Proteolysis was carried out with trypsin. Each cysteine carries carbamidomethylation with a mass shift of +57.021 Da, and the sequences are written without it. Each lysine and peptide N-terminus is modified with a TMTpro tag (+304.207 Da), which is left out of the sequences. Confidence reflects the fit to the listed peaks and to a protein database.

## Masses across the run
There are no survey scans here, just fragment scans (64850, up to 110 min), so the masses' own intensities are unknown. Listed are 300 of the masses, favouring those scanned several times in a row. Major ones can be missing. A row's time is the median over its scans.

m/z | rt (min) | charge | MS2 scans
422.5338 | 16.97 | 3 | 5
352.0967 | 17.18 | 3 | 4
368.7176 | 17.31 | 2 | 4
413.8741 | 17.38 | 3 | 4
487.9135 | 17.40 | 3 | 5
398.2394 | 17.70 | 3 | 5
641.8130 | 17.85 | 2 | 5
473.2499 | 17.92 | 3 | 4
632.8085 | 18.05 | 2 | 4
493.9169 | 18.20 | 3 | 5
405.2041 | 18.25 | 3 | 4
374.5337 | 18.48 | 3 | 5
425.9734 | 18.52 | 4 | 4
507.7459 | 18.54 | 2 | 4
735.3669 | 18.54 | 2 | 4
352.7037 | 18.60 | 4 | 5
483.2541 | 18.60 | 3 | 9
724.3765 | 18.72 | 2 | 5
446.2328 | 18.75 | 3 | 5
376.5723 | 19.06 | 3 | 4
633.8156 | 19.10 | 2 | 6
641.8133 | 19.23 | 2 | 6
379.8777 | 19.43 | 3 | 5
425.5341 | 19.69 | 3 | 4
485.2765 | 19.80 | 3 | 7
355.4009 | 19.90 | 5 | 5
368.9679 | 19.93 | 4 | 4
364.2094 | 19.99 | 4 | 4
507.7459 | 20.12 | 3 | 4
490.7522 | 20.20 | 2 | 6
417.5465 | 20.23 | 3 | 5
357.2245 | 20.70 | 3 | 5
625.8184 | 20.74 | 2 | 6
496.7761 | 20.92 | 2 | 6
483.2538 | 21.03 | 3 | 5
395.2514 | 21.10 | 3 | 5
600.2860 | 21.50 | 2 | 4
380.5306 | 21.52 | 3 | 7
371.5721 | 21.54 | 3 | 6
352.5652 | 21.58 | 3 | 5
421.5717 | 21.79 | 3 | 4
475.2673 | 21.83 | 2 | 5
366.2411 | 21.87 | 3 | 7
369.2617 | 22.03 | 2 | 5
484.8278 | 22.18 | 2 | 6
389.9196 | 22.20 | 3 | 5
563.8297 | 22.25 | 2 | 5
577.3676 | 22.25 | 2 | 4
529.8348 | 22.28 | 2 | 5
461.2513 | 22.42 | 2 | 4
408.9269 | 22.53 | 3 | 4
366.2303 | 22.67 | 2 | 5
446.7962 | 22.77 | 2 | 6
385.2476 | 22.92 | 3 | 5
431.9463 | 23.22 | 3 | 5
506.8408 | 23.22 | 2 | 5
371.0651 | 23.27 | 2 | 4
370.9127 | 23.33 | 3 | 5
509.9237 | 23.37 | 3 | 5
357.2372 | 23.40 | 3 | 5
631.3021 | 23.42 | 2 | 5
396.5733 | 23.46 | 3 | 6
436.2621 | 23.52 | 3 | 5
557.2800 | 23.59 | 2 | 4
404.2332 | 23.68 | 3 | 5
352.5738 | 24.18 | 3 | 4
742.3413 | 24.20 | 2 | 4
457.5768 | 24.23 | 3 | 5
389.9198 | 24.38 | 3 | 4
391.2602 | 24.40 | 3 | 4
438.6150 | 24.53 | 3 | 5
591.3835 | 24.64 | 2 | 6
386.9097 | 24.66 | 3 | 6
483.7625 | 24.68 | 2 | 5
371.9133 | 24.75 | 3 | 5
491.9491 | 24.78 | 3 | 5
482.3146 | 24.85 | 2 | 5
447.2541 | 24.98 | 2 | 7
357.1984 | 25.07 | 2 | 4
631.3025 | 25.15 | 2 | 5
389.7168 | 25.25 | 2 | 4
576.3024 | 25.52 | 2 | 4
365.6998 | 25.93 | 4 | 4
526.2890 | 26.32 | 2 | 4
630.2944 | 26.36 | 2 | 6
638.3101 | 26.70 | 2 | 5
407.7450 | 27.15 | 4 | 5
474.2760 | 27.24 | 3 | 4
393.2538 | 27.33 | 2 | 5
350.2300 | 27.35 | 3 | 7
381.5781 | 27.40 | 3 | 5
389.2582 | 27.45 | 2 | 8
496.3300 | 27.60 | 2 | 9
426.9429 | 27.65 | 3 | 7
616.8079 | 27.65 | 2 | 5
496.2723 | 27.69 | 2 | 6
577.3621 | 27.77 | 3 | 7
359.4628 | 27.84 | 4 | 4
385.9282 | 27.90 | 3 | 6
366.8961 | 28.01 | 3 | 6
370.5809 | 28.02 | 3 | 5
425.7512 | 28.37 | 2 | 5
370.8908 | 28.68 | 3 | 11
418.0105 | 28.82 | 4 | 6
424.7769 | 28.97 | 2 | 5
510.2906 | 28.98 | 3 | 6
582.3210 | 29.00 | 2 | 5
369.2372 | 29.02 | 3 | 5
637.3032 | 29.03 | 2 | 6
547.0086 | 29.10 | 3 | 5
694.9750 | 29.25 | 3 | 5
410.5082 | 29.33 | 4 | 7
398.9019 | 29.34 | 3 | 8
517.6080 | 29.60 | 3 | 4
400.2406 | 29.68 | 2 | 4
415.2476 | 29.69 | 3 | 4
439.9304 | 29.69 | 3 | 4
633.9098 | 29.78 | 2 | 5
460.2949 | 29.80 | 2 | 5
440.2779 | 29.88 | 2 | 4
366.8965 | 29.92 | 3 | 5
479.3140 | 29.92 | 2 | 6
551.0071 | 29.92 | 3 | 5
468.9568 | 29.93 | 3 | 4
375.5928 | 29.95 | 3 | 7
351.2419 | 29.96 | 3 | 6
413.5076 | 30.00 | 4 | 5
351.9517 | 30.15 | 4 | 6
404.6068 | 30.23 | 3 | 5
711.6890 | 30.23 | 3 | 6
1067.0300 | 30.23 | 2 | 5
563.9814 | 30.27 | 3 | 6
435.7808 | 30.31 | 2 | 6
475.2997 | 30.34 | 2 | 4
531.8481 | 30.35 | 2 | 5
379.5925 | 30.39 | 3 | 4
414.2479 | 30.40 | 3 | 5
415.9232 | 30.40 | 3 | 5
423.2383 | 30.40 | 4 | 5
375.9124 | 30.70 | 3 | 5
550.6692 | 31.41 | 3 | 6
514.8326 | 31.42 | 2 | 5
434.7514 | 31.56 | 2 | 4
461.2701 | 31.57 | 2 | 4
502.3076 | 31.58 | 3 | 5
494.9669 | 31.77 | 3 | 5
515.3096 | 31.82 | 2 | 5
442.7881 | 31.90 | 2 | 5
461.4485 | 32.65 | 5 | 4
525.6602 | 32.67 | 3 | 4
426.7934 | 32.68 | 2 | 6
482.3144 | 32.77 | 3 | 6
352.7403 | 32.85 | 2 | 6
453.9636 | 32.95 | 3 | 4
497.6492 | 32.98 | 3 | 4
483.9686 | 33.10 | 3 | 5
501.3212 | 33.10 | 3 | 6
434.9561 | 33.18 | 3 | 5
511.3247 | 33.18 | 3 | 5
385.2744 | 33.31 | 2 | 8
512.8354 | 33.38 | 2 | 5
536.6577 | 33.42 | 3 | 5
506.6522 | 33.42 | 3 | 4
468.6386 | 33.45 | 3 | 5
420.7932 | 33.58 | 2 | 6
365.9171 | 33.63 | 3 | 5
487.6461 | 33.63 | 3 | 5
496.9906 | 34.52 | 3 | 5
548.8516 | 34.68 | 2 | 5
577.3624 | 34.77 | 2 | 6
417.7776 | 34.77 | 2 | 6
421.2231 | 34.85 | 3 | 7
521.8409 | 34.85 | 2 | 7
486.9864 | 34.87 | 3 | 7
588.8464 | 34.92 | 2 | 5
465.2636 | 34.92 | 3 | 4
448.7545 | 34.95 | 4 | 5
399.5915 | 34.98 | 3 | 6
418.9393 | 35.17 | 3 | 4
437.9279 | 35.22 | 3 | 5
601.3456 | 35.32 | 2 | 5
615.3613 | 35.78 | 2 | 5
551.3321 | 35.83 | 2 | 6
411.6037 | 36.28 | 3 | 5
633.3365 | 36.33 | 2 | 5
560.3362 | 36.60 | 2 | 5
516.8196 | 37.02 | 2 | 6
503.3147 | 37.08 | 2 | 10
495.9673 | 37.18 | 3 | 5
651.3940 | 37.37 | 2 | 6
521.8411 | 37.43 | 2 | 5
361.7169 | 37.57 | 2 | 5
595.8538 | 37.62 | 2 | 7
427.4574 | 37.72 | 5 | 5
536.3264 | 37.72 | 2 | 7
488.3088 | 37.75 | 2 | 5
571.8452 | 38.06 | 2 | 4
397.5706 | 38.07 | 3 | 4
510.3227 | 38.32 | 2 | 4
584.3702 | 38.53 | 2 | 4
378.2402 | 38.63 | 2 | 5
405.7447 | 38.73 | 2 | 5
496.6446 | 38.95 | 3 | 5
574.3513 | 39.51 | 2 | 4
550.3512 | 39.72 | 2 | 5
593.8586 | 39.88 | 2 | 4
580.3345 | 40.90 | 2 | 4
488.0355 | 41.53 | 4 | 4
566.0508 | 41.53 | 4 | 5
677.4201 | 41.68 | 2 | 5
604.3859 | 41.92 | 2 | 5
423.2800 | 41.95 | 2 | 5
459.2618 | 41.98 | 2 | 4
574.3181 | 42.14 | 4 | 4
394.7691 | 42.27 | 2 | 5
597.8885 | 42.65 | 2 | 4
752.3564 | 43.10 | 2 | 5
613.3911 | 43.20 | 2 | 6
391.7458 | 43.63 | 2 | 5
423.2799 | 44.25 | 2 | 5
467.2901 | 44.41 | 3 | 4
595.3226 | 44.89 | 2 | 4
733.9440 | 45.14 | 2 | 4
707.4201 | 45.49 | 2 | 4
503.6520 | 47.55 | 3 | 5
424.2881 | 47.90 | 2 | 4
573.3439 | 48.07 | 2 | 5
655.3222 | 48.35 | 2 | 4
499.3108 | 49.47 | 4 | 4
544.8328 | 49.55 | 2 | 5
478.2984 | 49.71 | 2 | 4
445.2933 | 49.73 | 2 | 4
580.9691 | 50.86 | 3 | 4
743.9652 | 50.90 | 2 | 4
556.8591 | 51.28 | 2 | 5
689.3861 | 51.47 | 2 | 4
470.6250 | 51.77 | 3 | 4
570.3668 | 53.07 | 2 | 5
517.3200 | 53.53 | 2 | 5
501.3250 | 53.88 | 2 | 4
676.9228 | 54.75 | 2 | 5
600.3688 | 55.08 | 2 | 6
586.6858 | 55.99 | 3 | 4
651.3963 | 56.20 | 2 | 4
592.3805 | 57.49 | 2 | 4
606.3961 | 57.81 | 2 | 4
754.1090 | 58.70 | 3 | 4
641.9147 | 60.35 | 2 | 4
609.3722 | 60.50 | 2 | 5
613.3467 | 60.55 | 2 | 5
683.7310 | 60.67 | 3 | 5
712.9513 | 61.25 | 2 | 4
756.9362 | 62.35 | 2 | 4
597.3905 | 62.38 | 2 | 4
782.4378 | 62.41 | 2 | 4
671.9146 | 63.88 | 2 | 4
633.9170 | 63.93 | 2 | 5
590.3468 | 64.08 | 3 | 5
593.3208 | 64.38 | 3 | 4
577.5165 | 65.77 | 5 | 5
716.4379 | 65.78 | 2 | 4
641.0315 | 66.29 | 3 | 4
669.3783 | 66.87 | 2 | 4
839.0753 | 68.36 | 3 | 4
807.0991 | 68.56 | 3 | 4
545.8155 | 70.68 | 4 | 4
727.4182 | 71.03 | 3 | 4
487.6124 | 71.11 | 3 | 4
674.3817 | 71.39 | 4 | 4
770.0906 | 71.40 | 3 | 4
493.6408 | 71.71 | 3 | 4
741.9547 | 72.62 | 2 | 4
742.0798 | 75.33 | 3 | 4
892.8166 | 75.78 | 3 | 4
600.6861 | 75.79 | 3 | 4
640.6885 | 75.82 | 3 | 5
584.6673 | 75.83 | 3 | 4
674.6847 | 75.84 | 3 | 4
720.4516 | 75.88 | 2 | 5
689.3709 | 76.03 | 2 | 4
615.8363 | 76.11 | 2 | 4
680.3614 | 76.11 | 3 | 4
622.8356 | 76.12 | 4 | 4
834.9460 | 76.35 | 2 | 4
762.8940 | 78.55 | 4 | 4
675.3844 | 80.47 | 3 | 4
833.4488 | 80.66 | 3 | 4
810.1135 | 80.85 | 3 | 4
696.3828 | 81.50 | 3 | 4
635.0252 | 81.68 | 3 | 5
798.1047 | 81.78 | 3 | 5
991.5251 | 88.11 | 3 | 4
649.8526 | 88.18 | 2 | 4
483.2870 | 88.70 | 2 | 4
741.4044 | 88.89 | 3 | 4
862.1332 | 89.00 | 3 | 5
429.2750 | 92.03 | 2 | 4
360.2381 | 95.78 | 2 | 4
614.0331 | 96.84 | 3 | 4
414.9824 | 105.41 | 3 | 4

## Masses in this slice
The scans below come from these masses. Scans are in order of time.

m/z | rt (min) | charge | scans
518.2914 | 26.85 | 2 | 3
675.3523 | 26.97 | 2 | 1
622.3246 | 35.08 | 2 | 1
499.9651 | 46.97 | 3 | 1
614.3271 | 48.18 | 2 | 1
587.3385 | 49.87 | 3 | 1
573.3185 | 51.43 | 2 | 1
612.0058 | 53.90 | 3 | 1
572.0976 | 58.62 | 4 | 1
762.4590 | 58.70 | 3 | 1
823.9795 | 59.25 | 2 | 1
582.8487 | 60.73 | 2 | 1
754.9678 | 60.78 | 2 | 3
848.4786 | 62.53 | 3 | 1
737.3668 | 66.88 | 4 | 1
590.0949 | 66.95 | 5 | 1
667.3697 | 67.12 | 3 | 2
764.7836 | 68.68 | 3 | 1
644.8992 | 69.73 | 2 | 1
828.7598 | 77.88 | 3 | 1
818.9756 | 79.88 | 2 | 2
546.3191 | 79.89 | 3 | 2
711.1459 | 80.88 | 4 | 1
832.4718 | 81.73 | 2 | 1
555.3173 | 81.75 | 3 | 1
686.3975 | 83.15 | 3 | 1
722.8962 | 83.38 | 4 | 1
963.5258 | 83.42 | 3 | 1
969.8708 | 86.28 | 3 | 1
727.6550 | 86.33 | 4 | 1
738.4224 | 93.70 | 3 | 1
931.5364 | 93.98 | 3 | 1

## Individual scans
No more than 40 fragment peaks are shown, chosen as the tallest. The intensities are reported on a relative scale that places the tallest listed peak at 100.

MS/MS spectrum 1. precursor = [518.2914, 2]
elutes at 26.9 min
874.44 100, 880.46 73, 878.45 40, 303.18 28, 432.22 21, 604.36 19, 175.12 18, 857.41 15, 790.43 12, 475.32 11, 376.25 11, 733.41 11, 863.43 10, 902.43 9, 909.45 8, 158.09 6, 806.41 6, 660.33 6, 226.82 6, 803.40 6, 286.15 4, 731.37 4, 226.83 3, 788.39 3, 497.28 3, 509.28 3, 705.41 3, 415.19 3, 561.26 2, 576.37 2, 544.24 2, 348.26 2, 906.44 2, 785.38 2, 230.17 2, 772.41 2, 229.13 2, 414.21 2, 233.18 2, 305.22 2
Marked peaks: 303.18 y3; 432.22 y4; 604.36 b3; 175.12 y1; 790.43 b5; 475.32 b2; 376.25 b1; 733.41 b4; 158.09 y1-NH3; 660.33 y6; 286.15 y3-NH3; 509.28 precursor-H2O++; 705.41 a4; 415.19 y4-NH3; 561.26 y5; 576.37 a3; 544.24 y5-NH3; 348.26 a1; 772.41 b5-H2O; 229.13 y2-NH3; 414.21 y4-H2O; 305.22 cleaved tag
First choice: AVEEGAR 99%

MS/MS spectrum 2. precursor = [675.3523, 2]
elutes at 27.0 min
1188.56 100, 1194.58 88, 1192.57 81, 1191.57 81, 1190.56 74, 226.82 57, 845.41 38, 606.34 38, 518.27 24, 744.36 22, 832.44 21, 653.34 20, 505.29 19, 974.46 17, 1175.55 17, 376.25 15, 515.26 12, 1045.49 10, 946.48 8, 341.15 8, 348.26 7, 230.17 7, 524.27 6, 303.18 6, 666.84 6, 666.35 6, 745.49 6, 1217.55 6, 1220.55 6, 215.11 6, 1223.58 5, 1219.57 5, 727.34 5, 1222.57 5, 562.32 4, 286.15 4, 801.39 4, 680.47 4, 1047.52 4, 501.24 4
Marked peaks: 845.41 y8; 606.34 b3; 518.27 y5; 744.36 y7; 832.44 b5; 505.29 b2; 974.46 y9; 376.25 b1; 946.48 b6; 341.15 internal-PEN; 348.26 a1; 303.18 y3; 666.84 precursor-NH3++; 666.35 precursor-H2O++; 215.11 y2-NH3; 727.34 y7-NH3; 286.15 y3-NH3; 1047.52 b7; 501.24 y5-NH3
First choice: AETPENTAGR 99%

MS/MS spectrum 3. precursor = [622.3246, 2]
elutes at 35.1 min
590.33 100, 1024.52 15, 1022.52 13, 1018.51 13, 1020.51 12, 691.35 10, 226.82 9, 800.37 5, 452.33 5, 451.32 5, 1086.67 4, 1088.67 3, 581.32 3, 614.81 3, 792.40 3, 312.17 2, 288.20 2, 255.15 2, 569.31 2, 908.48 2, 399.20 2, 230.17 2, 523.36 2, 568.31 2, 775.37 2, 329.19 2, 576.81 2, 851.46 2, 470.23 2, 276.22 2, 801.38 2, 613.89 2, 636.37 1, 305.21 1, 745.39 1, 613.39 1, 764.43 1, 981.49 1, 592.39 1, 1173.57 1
Marked peaks: 590.33 precursor-CH4SO++; 691.35 y6; 792.40 y7; 312.17 y3-NH3; 255.15 y2-NH3; 908.48 b6-CH4SO; 399.20 y4-NH3; 775.37 y7-NH3; 329.19 y3; 851.46 b5-CH4SO; 636.37 b3-CH4SO; 305.21 cleaved tag; 764.43 b4-CH4SO
First choice: M[+15.9949]TFQSGPR 90%

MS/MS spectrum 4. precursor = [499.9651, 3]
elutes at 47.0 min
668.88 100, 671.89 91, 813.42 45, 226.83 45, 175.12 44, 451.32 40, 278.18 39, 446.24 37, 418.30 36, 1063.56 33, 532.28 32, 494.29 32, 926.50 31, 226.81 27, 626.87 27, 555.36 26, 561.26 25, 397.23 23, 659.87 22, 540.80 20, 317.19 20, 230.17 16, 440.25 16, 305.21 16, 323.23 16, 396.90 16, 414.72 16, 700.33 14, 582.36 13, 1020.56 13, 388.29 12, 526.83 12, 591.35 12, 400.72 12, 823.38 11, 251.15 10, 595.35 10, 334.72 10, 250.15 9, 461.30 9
Marked peaks: 813.42 y7-NH3; 175.12 y1; 278.18 b2++; 446.24 y4; 418.30 b1; 1063.56 y9-NH3; 532.28 y9-NH3++; 494.29 precursor-NH3+++; 926.50 y8-NH3; 626.87 b8++; 555.36 b2; 561.26 y5; 540.80 y9++; 317.19 y3; 305.21 cleaved tag; 700.33 y6-NH3; 526.83 b6++; 591.35 b7++; 251.15 internal-HL; 334.72 b3++
First choice: IHLLRDEAAR 99%

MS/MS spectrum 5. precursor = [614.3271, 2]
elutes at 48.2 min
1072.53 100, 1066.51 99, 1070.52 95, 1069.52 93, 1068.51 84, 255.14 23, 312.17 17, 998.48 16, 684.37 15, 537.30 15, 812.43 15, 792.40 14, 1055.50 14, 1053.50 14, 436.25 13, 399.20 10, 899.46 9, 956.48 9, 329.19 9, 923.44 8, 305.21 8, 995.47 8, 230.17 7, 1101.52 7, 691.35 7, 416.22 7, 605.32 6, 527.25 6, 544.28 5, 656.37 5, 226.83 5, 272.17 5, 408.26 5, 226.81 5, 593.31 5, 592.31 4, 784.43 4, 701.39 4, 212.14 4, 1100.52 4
Compared with scan 3, the neutral mass is about 16.00 Da lighter. The peaks in common include scan 3's y3, y6 and y7.
Marked peaks: 255.14 y2-NH3; 312.17 y3-NH3; 684.37 b3; 537.30 b2; 812.43 b4; 792.40 y7; 436.25 b1; 399.20 y4-NH3; 899.46 b5; 956.48 b6; 329.19 y3; 305.21 cleaved tag; 691.35 y6; 416.22 y4; 605.32 precursor-H2O++; 527.25 y5-NH3; 544.28 y5; 656.37 a3; 272.17 y2; 408.26 a1; 784.43 a4
First choice: MTFQSGPR 99%

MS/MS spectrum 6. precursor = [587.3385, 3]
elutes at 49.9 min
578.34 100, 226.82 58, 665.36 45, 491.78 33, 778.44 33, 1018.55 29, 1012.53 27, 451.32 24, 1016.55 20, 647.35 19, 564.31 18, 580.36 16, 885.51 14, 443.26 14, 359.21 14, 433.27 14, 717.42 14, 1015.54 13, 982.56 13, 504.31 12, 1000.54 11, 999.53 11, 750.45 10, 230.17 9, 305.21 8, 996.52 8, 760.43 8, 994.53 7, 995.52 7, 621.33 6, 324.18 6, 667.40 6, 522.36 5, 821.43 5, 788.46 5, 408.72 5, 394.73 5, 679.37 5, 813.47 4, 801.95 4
Marked peaks: 665.36 b4; 491.78 y6++; 778.44 b5; 451.32 y1; 647.35 b4-H2O; 564.31 b3; 580.36 y2; 885.51 y5; 443.26 y5++; 359.21 y3++; 433.27 b2; 717.42 y3; 982.56 y6; 750.45 a5; 305.21 cleaved tag; 760.43 b5-H2O; 788.46 y4; 394.73 y4++
First choice: GAMTLPPAHEK 99%

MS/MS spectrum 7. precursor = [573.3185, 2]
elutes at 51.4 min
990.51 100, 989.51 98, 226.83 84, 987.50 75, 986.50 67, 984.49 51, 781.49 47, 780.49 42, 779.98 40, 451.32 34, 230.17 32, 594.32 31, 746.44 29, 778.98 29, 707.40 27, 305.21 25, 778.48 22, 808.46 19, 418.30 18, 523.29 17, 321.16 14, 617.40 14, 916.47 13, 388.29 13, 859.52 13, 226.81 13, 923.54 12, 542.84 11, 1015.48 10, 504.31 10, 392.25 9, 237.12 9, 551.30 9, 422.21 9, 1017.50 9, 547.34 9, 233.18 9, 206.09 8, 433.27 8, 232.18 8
Marked peaks: 594.32 b3; 707.40 b4; 305.21 cleaved tag; 808.46 b5; 523.29 b2; 321.16 y2-NH3; 392.25 b1; 422.21 y3-NH3
First choice: SMALTYR 90%

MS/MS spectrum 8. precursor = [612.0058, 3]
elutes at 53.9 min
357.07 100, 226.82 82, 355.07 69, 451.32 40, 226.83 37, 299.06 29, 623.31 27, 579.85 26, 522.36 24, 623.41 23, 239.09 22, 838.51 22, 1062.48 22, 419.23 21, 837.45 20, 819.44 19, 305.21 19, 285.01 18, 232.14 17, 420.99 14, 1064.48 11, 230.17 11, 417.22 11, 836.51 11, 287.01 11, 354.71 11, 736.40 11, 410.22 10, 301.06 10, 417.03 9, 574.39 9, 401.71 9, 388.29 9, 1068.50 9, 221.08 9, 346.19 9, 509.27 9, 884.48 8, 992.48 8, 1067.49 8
Marked peaks: 451.32 y1; 623.31 b3; 522.36 y2; 623.41 y3; 837.45 b5; 819.44 b5-H2O; 305.21 cleaved tag; 736.40 b4; 509.27 b2; 884.48 y5
First choice: GM[+15.9949]NITICTTAK 99%

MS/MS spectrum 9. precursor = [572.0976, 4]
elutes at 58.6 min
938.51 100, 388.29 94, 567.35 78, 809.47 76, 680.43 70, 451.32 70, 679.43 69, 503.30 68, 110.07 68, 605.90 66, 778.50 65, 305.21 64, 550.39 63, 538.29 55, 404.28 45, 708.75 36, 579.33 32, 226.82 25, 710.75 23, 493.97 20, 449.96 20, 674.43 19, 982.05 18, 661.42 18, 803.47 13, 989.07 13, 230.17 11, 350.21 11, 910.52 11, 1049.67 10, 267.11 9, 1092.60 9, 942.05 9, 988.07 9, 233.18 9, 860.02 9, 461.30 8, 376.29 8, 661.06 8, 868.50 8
Marked peaks: 938.51 b5; 567.35 b2; 809.47 b4; 680.43 b3; 451.32 y1; 679.43 y3; 503.30 b7+++; 110.07 imm H; 605.90 y5++; 778.50 y4; 305.21 cleaved tag; 550.39 y2; 538.29 b6++; 404.28 b1; 579.33 b9+++; 449.96 y6+++; 674.43 y6++; 661.42 y3-H2O; 803.47 y8++; 910.52 a5; 267.11 internal-EH; 860.02 y9++; 376.29 a1; 868.50 b9++
First choice: VYLEEHKVEVK 99%

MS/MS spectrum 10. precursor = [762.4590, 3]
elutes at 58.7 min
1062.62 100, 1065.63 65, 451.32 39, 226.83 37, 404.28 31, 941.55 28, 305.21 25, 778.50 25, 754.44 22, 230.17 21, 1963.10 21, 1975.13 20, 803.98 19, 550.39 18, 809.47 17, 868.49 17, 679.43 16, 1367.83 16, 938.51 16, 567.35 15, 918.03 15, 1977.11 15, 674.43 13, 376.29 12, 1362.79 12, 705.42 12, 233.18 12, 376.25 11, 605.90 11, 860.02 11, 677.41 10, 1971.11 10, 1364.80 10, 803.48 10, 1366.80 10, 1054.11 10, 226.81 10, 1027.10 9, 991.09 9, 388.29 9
The same neutral mass as scan 9, in a different charge state and at about the same time. The peaks in common include that scan's y1, y2, y3, y4, y5++, y6++, y8++ and y9++.
Marked peaks: 451.32 y1; 404.28 b1; 941.55 y10++; 305.21 cleaved tag; 778.50 y4; 754.44 b7++; 803.98 b8++; 550.39 y2; 809.47 b4; 868.49 b9++; 679.43 y3; 938.51 b5; 567.35 b2; 918.03 b10++; 674.43 y6++; 376.29 a1; 605.90 y5++; 860.02 y9++; 803.48 y8++
First choice: VYLEEHKVEVK 99%

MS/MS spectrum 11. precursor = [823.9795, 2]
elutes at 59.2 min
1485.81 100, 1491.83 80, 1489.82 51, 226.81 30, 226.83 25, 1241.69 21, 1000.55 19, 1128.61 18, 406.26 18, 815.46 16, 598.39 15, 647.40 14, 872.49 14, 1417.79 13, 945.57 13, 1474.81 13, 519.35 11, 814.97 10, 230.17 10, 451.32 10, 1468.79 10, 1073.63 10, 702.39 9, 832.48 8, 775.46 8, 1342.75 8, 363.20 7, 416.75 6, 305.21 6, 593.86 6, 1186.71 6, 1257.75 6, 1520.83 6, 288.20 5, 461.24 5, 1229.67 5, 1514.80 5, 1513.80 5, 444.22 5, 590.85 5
Marked peaks: 1241.69 y11; 1000.55 y9; 1128.61 y10; 406.26 b1; 815.46 y7; 647.40 b3; 872.49 y8; 945.57 b6; 519.35 b2; 814.97 precursor-H2O++; 1073.63 b7; 702.39 y6; 832.48 b5; 775.46 b4; 305.21 cleaved tag; 1186.71 b8; 1257.75 b9; 461.24 y4; 444.22 y4-NH3
First choice: TLQQGIQLAQSR 99%

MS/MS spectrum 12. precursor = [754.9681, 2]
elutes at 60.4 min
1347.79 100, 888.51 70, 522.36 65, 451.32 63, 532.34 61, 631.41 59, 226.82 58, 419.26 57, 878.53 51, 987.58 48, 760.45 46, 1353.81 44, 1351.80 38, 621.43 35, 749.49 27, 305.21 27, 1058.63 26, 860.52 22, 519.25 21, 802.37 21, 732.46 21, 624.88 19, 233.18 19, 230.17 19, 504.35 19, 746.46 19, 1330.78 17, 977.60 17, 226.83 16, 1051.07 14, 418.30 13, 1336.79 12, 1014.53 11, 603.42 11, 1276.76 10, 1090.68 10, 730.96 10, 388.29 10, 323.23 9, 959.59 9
Marked peaks: 522.36 y2; 451.32 y1; 532.34 b2; 631.41 b3; 878.53 y5; 987.58 b6; 760.45 b4; 749.49 y4; 305.21 cleaved tag; 1058.63 b7; 860.52 y5-H2O; 732.46 y4-NH3; 504.35 a2; 746.46 precursor-NH3++; 977.60 y6; 418.30 b1; 603.42 a3; 959.59 y6-H2O
First choice: LNVELNAK 60%

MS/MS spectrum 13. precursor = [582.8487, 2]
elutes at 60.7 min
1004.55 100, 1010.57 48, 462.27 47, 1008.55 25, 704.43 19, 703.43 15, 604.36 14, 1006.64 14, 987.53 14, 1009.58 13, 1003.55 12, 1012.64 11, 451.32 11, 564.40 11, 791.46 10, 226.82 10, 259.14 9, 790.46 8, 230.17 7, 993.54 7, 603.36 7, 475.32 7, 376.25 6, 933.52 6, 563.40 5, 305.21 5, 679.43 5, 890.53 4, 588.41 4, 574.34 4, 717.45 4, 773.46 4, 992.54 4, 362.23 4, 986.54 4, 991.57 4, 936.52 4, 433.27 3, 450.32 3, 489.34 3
Marked peaks: 462.27 y4; 703.43 b4; 259.14 y2-NH3; 790.46 b5; 475.32 b2; 305.21 cleaved tag; 588.41 b3; 362.23 b1
First choice: GLLDSVTR 99%

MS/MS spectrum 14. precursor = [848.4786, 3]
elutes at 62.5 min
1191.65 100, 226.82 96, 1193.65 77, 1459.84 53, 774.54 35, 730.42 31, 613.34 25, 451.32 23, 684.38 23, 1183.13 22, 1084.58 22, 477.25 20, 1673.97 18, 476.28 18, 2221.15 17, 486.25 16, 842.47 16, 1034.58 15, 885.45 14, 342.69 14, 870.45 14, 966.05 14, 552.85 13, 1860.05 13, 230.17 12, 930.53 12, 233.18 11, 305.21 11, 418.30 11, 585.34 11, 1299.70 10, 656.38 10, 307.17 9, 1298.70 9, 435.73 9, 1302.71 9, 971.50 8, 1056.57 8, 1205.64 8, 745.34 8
Marked peaks: 1459.84 y10; 774.54 y4; 730.42 y10++; 613.34 b3; 451.32 y1; 684.38 b4; 1084.58 b7; 477.25 b6-H2O++; 1673.97 y12; 476.28 b2; 486.25 b6++; 842.47 precursor-H2O+++; 1034.58 y15++; 885.45 b13++; 342.69 b4++; 870.45 b5; 966.05 y14++; 552.85 y7++; 1860.05 y13; 930.53 y13++; 305.21 cleaved tag; 585.34 a3; 656.38 a4; 307.17 b3++; 435.73 b5++; 971.50 b6
First choice: GNHAWTLPEESSRPIIK 99%

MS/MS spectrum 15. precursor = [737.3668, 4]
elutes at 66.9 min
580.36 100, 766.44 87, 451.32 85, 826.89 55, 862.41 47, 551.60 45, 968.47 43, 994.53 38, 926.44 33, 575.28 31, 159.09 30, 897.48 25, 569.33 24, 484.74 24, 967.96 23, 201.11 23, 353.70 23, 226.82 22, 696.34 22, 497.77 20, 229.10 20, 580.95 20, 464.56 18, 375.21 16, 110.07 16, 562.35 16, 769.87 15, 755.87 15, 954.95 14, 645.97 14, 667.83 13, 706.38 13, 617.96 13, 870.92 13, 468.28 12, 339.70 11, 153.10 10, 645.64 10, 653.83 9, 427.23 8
Marked peaks: 580.36 y2; 766.44 y3; 451.32 y1; 826.89 b12++; 862.41 b13++; 551.60 b12+++; 968.47 b15-H2O++ iso1; 994.53 y5; 926.44 b14++; 575.28 b13+++; 159.09 imm W; 897.48 y4; 569.33 b2; 484.74 b5++; 967.96 b15-H2O++; 201.11 internal-PM-CO; 353.70 b3++; 696.34 b10++; 497.77 y5++; 229.10 internal-PM; 464.56 b10+++; 375.21 y3-NH3++; 110.07 imm H; 562.35 y2-H2O; 769.87 b11++; 667.83 b9++; 706.38 b3; 617.96 b14+++; 468.28 b1; 427.23 b4++
First choice: YTHFDAGTHGFNAQTPMWEK 99%

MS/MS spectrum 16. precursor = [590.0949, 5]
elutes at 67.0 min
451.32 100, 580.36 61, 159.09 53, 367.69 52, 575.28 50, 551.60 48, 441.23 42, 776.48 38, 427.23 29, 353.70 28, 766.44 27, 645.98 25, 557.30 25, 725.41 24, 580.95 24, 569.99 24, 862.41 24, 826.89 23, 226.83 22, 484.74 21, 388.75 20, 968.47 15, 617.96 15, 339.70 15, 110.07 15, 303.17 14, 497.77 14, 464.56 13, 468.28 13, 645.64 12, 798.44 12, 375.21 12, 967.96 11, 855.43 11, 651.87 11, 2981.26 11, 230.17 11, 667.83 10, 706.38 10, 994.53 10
Same neutral mass as scan 15, in a different charge state and at about the same time. Recurring here: scan 15's b13++, b13+++, b14+++, y1, y2, y3, y5 and y5++.
Marked peaks: 451.32 y1; 580.36 y2; 159.09 imm W; 575.28 b13+++; 551.60 b12+++; 427.23 b4++; 353.70 b3++; 766.44 y3; 862.41 b13++; 826.89 b12++; 484.74 b5++; 968.47 b15-H2O++ iso1; 617.96 b14+++; 110.07 imm H; 497.77 y5++; 464.56 b10+++; 468.28 b1; 375.21 y3-NH3++; 967.96 b15-H2O++; 667.83 b9++; 706.38 b3; 994.53 y5
First choice: YTHFDAGTHGFNAQTPMWEK 99%

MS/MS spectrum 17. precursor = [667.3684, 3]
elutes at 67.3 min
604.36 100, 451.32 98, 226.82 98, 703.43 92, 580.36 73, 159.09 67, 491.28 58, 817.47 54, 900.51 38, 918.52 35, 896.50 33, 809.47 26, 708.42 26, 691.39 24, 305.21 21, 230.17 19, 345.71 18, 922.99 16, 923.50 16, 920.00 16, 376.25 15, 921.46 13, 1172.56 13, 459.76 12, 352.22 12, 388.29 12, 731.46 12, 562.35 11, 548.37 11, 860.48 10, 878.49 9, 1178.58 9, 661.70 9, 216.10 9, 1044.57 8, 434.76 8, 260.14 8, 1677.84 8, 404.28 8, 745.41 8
Marked peaks: 604.36 b3; 451.32 y1; 703.43 b4; 580.36 y2; 159.09 imm W; 491.28 b2; 817.47 b5; 900.51 b6-H2O; 918.52 b6; 896.50 y5; 809.47 y4; 708.42 y3; 691.39 y3-NH3; 305.21 cleaved tag; 345.71 y3-H2O++; 376.25 b1; 562.35 y2-H2O; 878.49 y5-H2O; 216.10 internal-NT
First choice: ADLVNTWSTQEK 99%

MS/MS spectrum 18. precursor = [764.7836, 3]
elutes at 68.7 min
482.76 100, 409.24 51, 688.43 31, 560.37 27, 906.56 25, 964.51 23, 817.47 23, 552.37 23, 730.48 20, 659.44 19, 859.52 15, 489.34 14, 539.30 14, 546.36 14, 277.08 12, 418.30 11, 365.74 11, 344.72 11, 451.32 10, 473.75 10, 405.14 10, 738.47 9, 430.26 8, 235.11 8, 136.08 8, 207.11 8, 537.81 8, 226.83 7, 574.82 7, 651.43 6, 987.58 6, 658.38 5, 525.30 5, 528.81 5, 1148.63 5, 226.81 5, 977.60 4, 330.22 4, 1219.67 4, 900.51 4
Marked peaks: 906.56 y6; 552.37 y2; 730.48 b4; 659.44 b3; 859.52 b5; 546.36 b2; 418.30 b1; 451.32 y1; 738.47 y4; 651.43 y3; 987.58 b6; 977.60 y7
First choice: IQIAEQSQLAPASVTK 99%
Looks chimeric with: LAAQEM[+15.9949]LAAYAG (2+), giving 489.34 b2; 560.37 b3; 688.43 b4; 817.47 b5; 964.51 b6; 1148.63 b8; 1219.67 b9

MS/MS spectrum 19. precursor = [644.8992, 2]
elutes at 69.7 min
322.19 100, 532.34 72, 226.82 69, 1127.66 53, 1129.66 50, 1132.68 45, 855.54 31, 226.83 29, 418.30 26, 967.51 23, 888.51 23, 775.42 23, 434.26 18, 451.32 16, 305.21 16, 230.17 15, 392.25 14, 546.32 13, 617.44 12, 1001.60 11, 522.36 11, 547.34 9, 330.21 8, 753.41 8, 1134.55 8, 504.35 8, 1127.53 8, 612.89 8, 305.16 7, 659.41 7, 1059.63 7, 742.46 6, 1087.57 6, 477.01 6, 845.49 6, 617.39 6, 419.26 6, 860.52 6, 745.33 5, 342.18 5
Marked peaks: 855.54 y8; 888.51 b6; 775.42 b5; 434.26 b1; 305.21 cleaved tag; 1001.60 b7; 547.34 b2; 742.46 y7; 860.52 a6
First choice: ELGGNLLIR 80%

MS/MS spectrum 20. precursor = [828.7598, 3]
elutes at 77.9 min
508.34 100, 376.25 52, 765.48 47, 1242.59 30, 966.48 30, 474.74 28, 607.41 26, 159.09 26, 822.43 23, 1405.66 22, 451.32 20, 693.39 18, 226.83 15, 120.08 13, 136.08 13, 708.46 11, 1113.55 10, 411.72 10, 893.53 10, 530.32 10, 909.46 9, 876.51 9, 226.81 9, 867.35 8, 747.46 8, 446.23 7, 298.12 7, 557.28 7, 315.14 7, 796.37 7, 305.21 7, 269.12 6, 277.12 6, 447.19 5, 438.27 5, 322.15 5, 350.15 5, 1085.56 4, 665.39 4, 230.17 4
Marked peaks: 508.34 y2; 376.25 b1; 765.48 y5; 1242.59 b9; 966.48 b7; 607.41 y3; 159.09 imm W; 822.43 b5; 1405.66 b10; 451.32 y1; 693.39 b4; 120.08 imm F; 136.08 imm Y; 708.46 y4; 1113.55 b8; 893.53 y6; 530.32 b3; 909.46 b6; 876.51 y6-NH3; 747.46 y5-H2O; 315.14 internal-WQ; 305.21 cleaved tag; 277.12 internal-FE; 447.19 internal-PGYE; 438.27 y6-H2O++; 322.15 internal-YW-CO; 350.15 internal-YW; 1085.56 a8; 665.39 a4
First choice: APGYESGFEYWQGTVGK 99%

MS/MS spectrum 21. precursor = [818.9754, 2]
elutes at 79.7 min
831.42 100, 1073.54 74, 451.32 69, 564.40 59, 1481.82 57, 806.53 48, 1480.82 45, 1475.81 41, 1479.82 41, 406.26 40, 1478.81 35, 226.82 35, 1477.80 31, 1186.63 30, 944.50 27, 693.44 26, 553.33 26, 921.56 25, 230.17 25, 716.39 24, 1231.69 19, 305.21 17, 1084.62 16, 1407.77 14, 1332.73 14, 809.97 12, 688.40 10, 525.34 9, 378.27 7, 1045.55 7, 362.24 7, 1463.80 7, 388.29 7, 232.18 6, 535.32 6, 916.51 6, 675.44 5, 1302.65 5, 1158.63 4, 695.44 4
Marked peaks: 831.42 b4; 1073.54 b6; 451.32 y1; 564.40 y2; 806.53 y4; 406.26 b1; 1186.63 b7; 944.50 b5; 693.44 y3; 553.33 b2; 921.56 y5; 716.39 b3; 1231.69 y7; 305.21 cleaved tag; 1084.62 y6; 809.97 precursor-H2O++; 688.40 a3; 525.34 a2; 378.27 a1; 1045.55 a6; 535.32 b2-H2O; 916.51 a5; 675.44 y3-H2O; 1158.63 a7
First choice: TFYDLELK 99%

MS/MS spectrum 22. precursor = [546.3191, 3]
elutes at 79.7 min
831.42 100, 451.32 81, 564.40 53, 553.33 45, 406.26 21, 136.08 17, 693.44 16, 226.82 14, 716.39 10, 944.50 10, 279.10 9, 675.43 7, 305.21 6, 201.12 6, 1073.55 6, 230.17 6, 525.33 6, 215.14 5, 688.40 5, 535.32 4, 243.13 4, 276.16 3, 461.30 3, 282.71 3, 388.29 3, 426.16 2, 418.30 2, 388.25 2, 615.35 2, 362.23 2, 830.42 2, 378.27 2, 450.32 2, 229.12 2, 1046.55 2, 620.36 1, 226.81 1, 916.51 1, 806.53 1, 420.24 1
Same neutral mass as scan 21, at another charge and at about the same time. The peaks in common include scan 21's b3, b4, b5, b6, y1, y2, y3 and y4.
Marked peaks: 831.42 b4; 451.32 y1; 564.40 y2; 553.33 b2; 406.26 b1; 136.08 imm Y; 693.44 y3; 716.39 b3; 944.50 b5; 279.10 internal-YD; 675.43 y3-H2O; 305.21 cleaved tag; 201.12 internal-DL-CO; 1073.55 b6; 525.33 a2; 215.14 internal-LE-CO; 688.40 a3; 535.32 b2-H2O; 243.13 internal-LE; 282.71 y2++; 426.16 internal-FYD; 378.27 a1; 229.12 internal-DL; 916.51 a5; 806.53 y4
First choice: TFYDLELK 99%

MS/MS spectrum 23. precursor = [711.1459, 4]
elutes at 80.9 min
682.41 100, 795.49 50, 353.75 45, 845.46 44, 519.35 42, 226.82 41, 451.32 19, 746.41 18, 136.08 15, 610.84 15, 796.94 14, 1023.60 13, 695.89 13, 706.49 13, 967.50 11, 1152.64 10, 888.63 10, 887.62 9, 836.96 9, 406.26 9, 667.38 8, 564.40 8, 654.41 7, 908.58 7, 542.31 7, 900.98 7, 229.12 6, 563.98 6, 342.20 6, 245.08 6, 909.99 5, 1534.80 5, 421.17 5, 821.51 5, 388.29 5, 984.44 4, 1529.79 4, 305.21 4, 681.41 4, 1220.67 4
Marked peaks: 682.41 b3; 795.49 b4; 353.75 y3++; 845.46 y12++; 519.35 b2; 451.32 y1; 746.41 y10++; 136.08 imm Y; 610.84 y7++; 796.94 y11++; 1023.60 b6; 695.89 y9++; 706.49 y3; 967.50 y14++; 1152.64 b7; 406.26 b1; 667.38 y8++; 654.41 a3; 908.58 b5; 542.31 y6++; 900.98 y13-H2O++; 229.12 internal-LD; 563.98 y12+++; 342.20 internal-ILD; 245.08 internal-DE; 909.99 y13++; 821.51 y4; 305.21 cleaved tag; 1220.67 y7
First choice: TLYILDEPTTGLHFDDVRK 99%

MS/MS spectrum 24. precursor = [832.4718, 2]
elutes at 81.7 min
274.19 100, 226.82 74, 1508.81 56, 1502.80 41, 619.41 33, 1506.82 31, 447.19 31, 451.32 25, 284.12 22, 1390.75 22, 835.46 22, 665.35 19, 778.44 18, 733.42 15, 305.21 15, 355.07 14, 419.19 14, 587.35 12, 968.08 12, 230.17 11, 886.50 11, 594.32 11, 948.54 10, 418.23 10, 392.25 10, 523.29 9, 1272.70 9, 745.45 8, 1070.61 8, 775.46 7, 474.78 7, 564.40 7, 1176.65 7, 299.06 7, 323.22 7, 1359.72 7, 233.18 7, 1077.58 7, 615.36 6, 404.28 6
Marked peaks: 274.19 y2; 1390.75 b11; 835.46 b6; 665.35 b4; 778.44 b5; 305.21 cleaved tag; 587.35 y5; 886.50 y8; 594.32 b3; 948.54 b7; 392.25 b1; 523.29 b2; 1272.70 y12; 1070.61 y10; 1176.65 b9; 1077.58 b8
First choice: SMAALGIEVVDVR 99%

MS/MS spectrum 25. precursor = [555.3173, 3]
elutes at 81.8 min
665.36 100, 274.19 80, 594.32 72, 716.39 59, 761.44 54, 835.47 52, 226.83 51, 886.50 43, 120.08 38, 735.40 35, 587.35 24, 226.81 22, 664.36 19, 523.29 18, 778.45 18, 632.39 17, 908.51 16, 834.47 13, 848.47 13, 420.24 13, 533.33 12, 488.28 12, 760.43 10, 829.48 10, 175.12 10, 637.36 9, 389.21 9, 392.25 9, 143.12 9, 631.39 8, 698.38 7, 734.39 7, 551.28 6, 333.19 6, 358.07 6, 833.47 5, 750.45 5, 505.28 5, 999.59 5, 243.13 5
The same neutral mass as scan 24, in a different charge state and at about the same time. The peaks in common include scan 24's b2, b3, b4, b5, b6, y2, y5 and y8.
Marked peaks: 665.36 b4; 274.19 y2; 594.32 b3; 716.39 y6; 835.47 b6; 886.50 y8; 587.35 y5; 523.29 b2; 778.45 b5; 488.28 y4; 760.43 b5-H2O; 829.48 y7; 175.12 y1; 637.36 a4; 389.21 y3; 392.25 b1; 698.38 y6-H2O; 750.45 a5; 505.28 b2-H2O; 999.59 y9; 243.13 internal-IE
First choice: SMAALGIEVVDVR 99%

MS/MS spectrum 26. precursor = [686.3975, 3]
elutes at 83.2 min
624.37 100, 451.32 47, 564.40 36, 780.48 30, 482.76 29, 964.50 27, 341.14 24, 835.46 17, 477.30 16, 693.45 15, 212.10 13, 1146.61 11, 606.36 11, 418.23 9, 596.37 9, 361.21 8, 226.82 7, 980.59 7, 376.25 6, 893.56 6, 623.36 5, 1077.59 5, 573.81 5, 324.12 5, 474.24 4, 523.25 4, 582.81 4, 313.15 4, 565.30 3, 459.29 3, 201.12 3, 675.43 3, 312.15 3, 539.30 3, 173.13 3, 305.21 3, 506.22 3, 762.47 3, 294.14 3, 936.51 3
Marked peaks: 624.37 b3; 451.32 y1; 564.40 y2; 780.48 y4; 964.50 b6; 341.14 internal-PNE; 835.46 b5; 477.30 b2; 693.45 y3; 212.10 internal-PN; 1146.61 b8-H2O; 606.36 b3-H2O; 596.37 a3; 980.59 y6; 376.25 b1; 893.56 y5; 1077.59 b7; 459.29 b2-H2O; 201.12 internal-LS; 675.43 y3-H2O; 173.13 internal-LS-CO; 305.21 cleaved tag; 762.47 y4-H2O; 936.51 a6
First choice: ATFPNELSLSELK 99%

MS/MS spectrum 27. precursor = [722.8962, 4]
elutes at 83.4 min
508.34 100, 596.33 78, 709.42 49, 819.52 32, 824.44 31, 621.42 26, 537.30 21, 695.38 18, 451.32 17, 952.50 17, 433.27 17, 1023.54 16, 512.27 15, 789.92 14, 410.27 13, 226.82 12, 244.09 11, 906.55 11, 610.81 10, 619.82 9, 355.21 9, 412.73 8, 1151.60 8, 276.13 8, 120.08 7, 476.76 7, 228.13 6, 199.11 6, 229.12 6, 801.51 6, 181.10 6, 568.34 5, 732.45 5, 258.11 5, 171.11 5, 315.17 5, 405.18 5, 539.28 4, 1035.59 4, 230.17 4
Marked peaks: 508.34 y2; 596.33 b3; 709.42 b4; 819.52 y5; 824.44 b5; 621.42 y3; 451.32 y1; 952.50 b6; 433.27 b2; 1023.54 b7; 410.27 y5++; 244.09 internal-DQ; 906.55 y6; 1151.60 b8; 276.13 internal-FQ; 120.08 imm F; 228.13 internal-LN; 199.11 internal-PT; 229.12 internal-ID; 801.51 y5-H2O; 181.10 internal-PT-H2O; 568.34 a3; 258.11 internal-QE; 171.11 internal-IG; 315.17 internal-SLN; 405.18 internal-FQE; 1035.59 y7
First choice: GAYIDQAQSLNLFQESPTIGK 99%

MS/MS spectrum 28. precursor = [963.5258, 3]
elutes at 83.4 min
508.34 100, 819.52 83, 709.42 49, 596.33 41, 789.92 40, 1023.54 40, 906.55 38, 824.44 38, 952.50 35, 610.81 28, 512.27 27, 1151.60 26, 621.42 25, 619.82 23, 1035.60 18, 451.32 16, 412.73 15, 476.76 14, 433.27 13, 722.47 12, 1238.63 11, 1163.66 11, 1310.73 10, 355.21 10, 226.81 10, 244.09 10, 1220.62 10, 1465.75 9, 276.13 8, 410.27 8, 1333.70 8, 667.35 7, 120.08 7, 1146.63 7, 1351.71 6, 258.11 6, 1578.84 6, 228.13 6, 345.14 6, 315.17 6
Same neutral mass as scan 27, at another charge and at about the same time. Recurring here: that scan's b8, y1, y2, y3, y5, y5++, y6 and y7.
Marked peaks: 508.34 y2; 819.52 y5; 709.42 b4; 596.33 b3; 1023.54 b7; 906.55 y6; 824.44 b5; 952.50 b6; 1151.60 b8; 621.42 y3; 1035.60 y7; 451.32 y1; 433.27 b2; 722.47 y4; 1238.63 b9; 1163.66 y8; 1310.73 y9; 244.09 internal-DQ; 1220.62 b9-H2O; 1465.75 b11; 276.13 internal-FQ; 410.27 y5++; 1333.70 b10-H2O; 120.08 imm F; 1146.63 y8-NH3; 1351.71 b10; 258.11 internal-QE; 1578.84 b12; 228.13 internal-LN; 345.14 internal-QES; 315.17 internal-SLN
First choice: GAYIDQAQSLNLFQESPTIGK 99%

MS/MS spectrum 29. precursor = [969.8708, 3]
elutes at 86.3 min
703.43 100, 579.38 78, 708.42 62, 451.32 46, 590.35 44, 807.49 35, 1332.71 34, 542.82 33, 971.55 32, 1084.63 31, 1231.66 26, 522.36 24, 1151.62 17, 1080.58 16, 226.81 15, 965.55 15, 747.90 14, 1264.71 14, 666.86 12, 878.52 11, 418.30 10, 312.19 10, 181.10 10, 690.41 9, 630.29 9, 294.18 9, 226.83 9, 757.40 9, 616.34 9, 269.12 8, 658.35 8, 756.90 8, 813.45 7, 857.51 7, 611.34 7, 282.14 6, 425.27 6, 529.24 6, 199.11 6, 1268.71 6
Marked peaks: 703.43 b4; 579.38 y3; 708.42 y4; 451.32 y1; 590.35 b3; 807.49 y5; 1332.71 b10; 971.55 b7; 1084.63 b8; 1231.66 b9; 522.36 y2; 1151.62 y9; 1080.58 y8; 965.55 y7; 1264.71 y10; 878.52 y6; 418.30 b1; 312.19 internal-PTI; 181.10 internal-TP-H2O; 690.41 y4-H2O; 630.29 internal-PGNLM[+15.9949]T; 294.18 internal-PTI-H2O; 269.12 internal-PGN; 857.51 b6; 611.34 internal-PTILAD; 425.27 internal-PTIL; 529.24 internal-PGNLM[+15.9949]; 199.11 internal-TP; 1268.71 b10-CH4SO
First choice: LGDLPGNLM[+15.9949]TPTILADSAVEGAK 99%

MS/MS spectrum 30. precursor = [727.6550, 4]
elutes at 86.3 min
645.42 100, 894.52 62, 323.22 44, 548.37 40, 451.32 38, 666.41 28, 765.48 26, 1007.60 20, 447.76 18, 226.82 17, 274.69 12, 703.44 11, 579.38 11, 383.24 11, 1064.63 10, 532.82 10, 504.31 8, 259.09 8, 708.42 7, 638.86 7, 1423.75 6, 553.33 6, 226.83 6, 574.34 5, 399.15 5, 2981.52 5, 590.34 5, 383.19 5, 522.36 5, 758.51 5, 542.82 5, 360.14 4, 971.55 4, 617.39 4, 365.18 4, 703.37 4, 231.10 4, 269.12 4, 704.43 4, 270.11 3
Same neutral mass as scan 29, in a different charge state and at about the same time. Recurring here: that scan's b3, b4, b7, y1, y2, y3 and y4.
Marked peaks: 451.32 y1; 703.44 b4; 579.38 y3; 708.42 y4; 590.34 b3; 522.36 y2; 971.55 b7
First choice: LGDLPGNLM[+15.9949]TPTILADSAVEGAK 85%
Looks chimeric with: TFLVEIGTEELPPK (3+), giving 548.37 y2; 553.33 b2; 645.42 y3; 666.41 b3; 758.51 y4; 765.48 b4; 894.52 b5; 1007.60 b6; 1064.63 b7

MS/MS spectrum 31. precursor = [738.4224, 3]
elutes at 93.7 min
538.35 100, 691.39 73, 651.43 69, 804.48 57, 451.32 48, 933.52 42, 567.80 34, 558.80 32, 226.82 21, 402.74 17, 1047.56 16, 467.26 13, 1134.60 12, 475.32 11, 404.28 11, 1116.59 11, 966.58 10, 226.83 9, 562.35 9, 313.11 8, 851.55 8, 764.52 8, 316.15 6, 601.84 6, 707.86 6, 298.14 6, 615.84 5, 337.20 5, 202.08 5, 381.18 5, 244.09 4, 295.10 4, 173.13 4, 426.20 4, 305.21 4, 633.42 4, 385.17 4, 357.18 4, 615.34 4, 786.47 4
Marked peaks: 538.35 y2; 691.39 b4; 651.43 y3; 804.48 b5; 451.32 y1; 933.52 b6; 1047.56 b7; 1134.60 b8; 475.32 b2; 404.28 b1; 1116.59 b8-H2O; 966.58 y6; 562.35 b3; 851.55 y5; 764.52 y4; 316.15 internal-SLD; 298.14 internal-SLD-H2O; 202.08 internal-NS; 244.09 internal-EN; 305.21 cleaved tag; 633.42 y3-H2O; 357.18 internal-IEN; 786.47 b5-H2O
First choice: VASEIENSLDSLLSK 99%

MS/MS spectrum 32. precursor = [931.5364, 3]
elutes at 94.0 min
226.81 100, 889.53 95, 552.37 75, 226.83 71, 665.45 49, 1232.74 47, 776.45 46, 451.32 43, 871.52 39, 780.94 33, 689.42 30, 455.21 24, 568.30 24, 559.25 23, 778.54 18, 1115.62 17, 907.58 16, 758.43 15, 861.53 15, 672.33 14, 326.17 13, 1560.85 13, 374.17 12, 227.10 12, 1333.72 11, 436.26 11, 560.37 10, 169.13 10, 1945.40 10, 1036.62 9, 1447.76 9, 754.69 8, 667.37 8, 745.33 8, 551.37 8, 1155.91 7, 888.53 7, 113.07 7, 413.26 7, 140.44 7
Marked peaks: 889.53 b6; 552.37 y2; 665.45 y3; 1232.74 y8; 776.45 b5; 451.32 y1; 871.52 b6-H2O; 689.42 b4; 455.21 internal-PVEE; 568.30 internal-PVEEL; 559.25 internal-PEFAN; 778.54 y4; 1115.62 b8; 907.58 y5; 758.43 b5-H2O; 861.53 a6; 672.33 internal-PEFANL; 326.17 internal-PVE; 1560.85 b12; 374.17 internal-PEF; 227.10 internal-PE; 1333.72 b10; 560.37 b3; 1036.62 y6; 1447.76 b11
First choice: AALESLPEFANLPVEELITK 99%

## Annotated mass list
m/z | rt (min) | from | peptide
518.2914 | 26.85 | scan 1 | AVEEGAR
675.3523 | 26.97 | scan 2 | AETPENTAGR
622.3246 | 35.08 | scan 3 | M[+15.9949]TFQSGPR
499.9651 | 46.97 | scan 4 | IHLLRDEAAR
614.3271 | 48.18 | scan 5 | MTFQSGPR
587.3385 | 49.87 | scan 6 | GAMTLPPAHEK
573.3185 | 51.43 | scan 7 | SMALTYR
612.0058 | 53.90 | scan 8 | GM[+15.9949]NITICTTAK
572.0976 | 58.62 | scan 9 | VYLEEHKVEVK
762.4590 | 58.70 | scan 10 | VYLEEHKVEVK
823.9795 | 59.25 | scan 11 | TLQQGIQLAQSR
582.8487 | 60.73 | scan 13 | GLLDSVTR
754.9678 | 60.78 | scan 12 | LNVELNAK (uncertain)
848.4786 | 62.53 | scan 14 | GNHAWTLPEESSRPIIK
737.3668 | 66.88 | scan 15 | YTHFDAGTHGFNAQTPMWEK
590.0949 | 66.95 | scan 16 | YTHFDAGTHGFNAQTPMWEK
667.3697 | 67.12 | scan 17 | ADLVNTWSTQEK
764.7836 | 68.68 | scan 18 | IQIAEQSQLAPASVTK
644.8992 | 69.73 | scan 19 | ELGGNLLIR (uncertain)
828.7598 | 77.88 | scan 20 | APGYESGFEYWQGTVGK
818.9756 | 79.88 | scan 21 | TFYDLELK
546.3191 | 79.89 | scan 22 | TFYDLELK
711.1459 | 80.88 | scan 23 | TLYILDEPTTGLHFDDVRK
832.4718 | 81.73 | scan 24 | SMAALGIEVVDVR
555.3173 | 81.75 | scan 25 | SMAALGIEVVDVR
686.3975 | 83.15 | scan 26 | ATFPNELSLSELK
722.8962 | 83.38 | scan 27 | GAYIDQAQSLNLFQESPTIGK
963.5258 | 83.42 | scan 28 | GAYIDQAQSLNLFQESPTIGK
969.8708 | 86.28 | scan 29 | LGDLPGNLM[+15.9949]TPTILADSAVEGAK
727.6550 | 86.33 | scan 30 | LGDLPGNLM[+15.9949]TPTILADSAVEGAK
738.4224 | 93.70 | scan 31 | VASEIENSLDSLLSK
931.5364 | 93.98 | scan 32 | AALESLPEFANLPVEELITK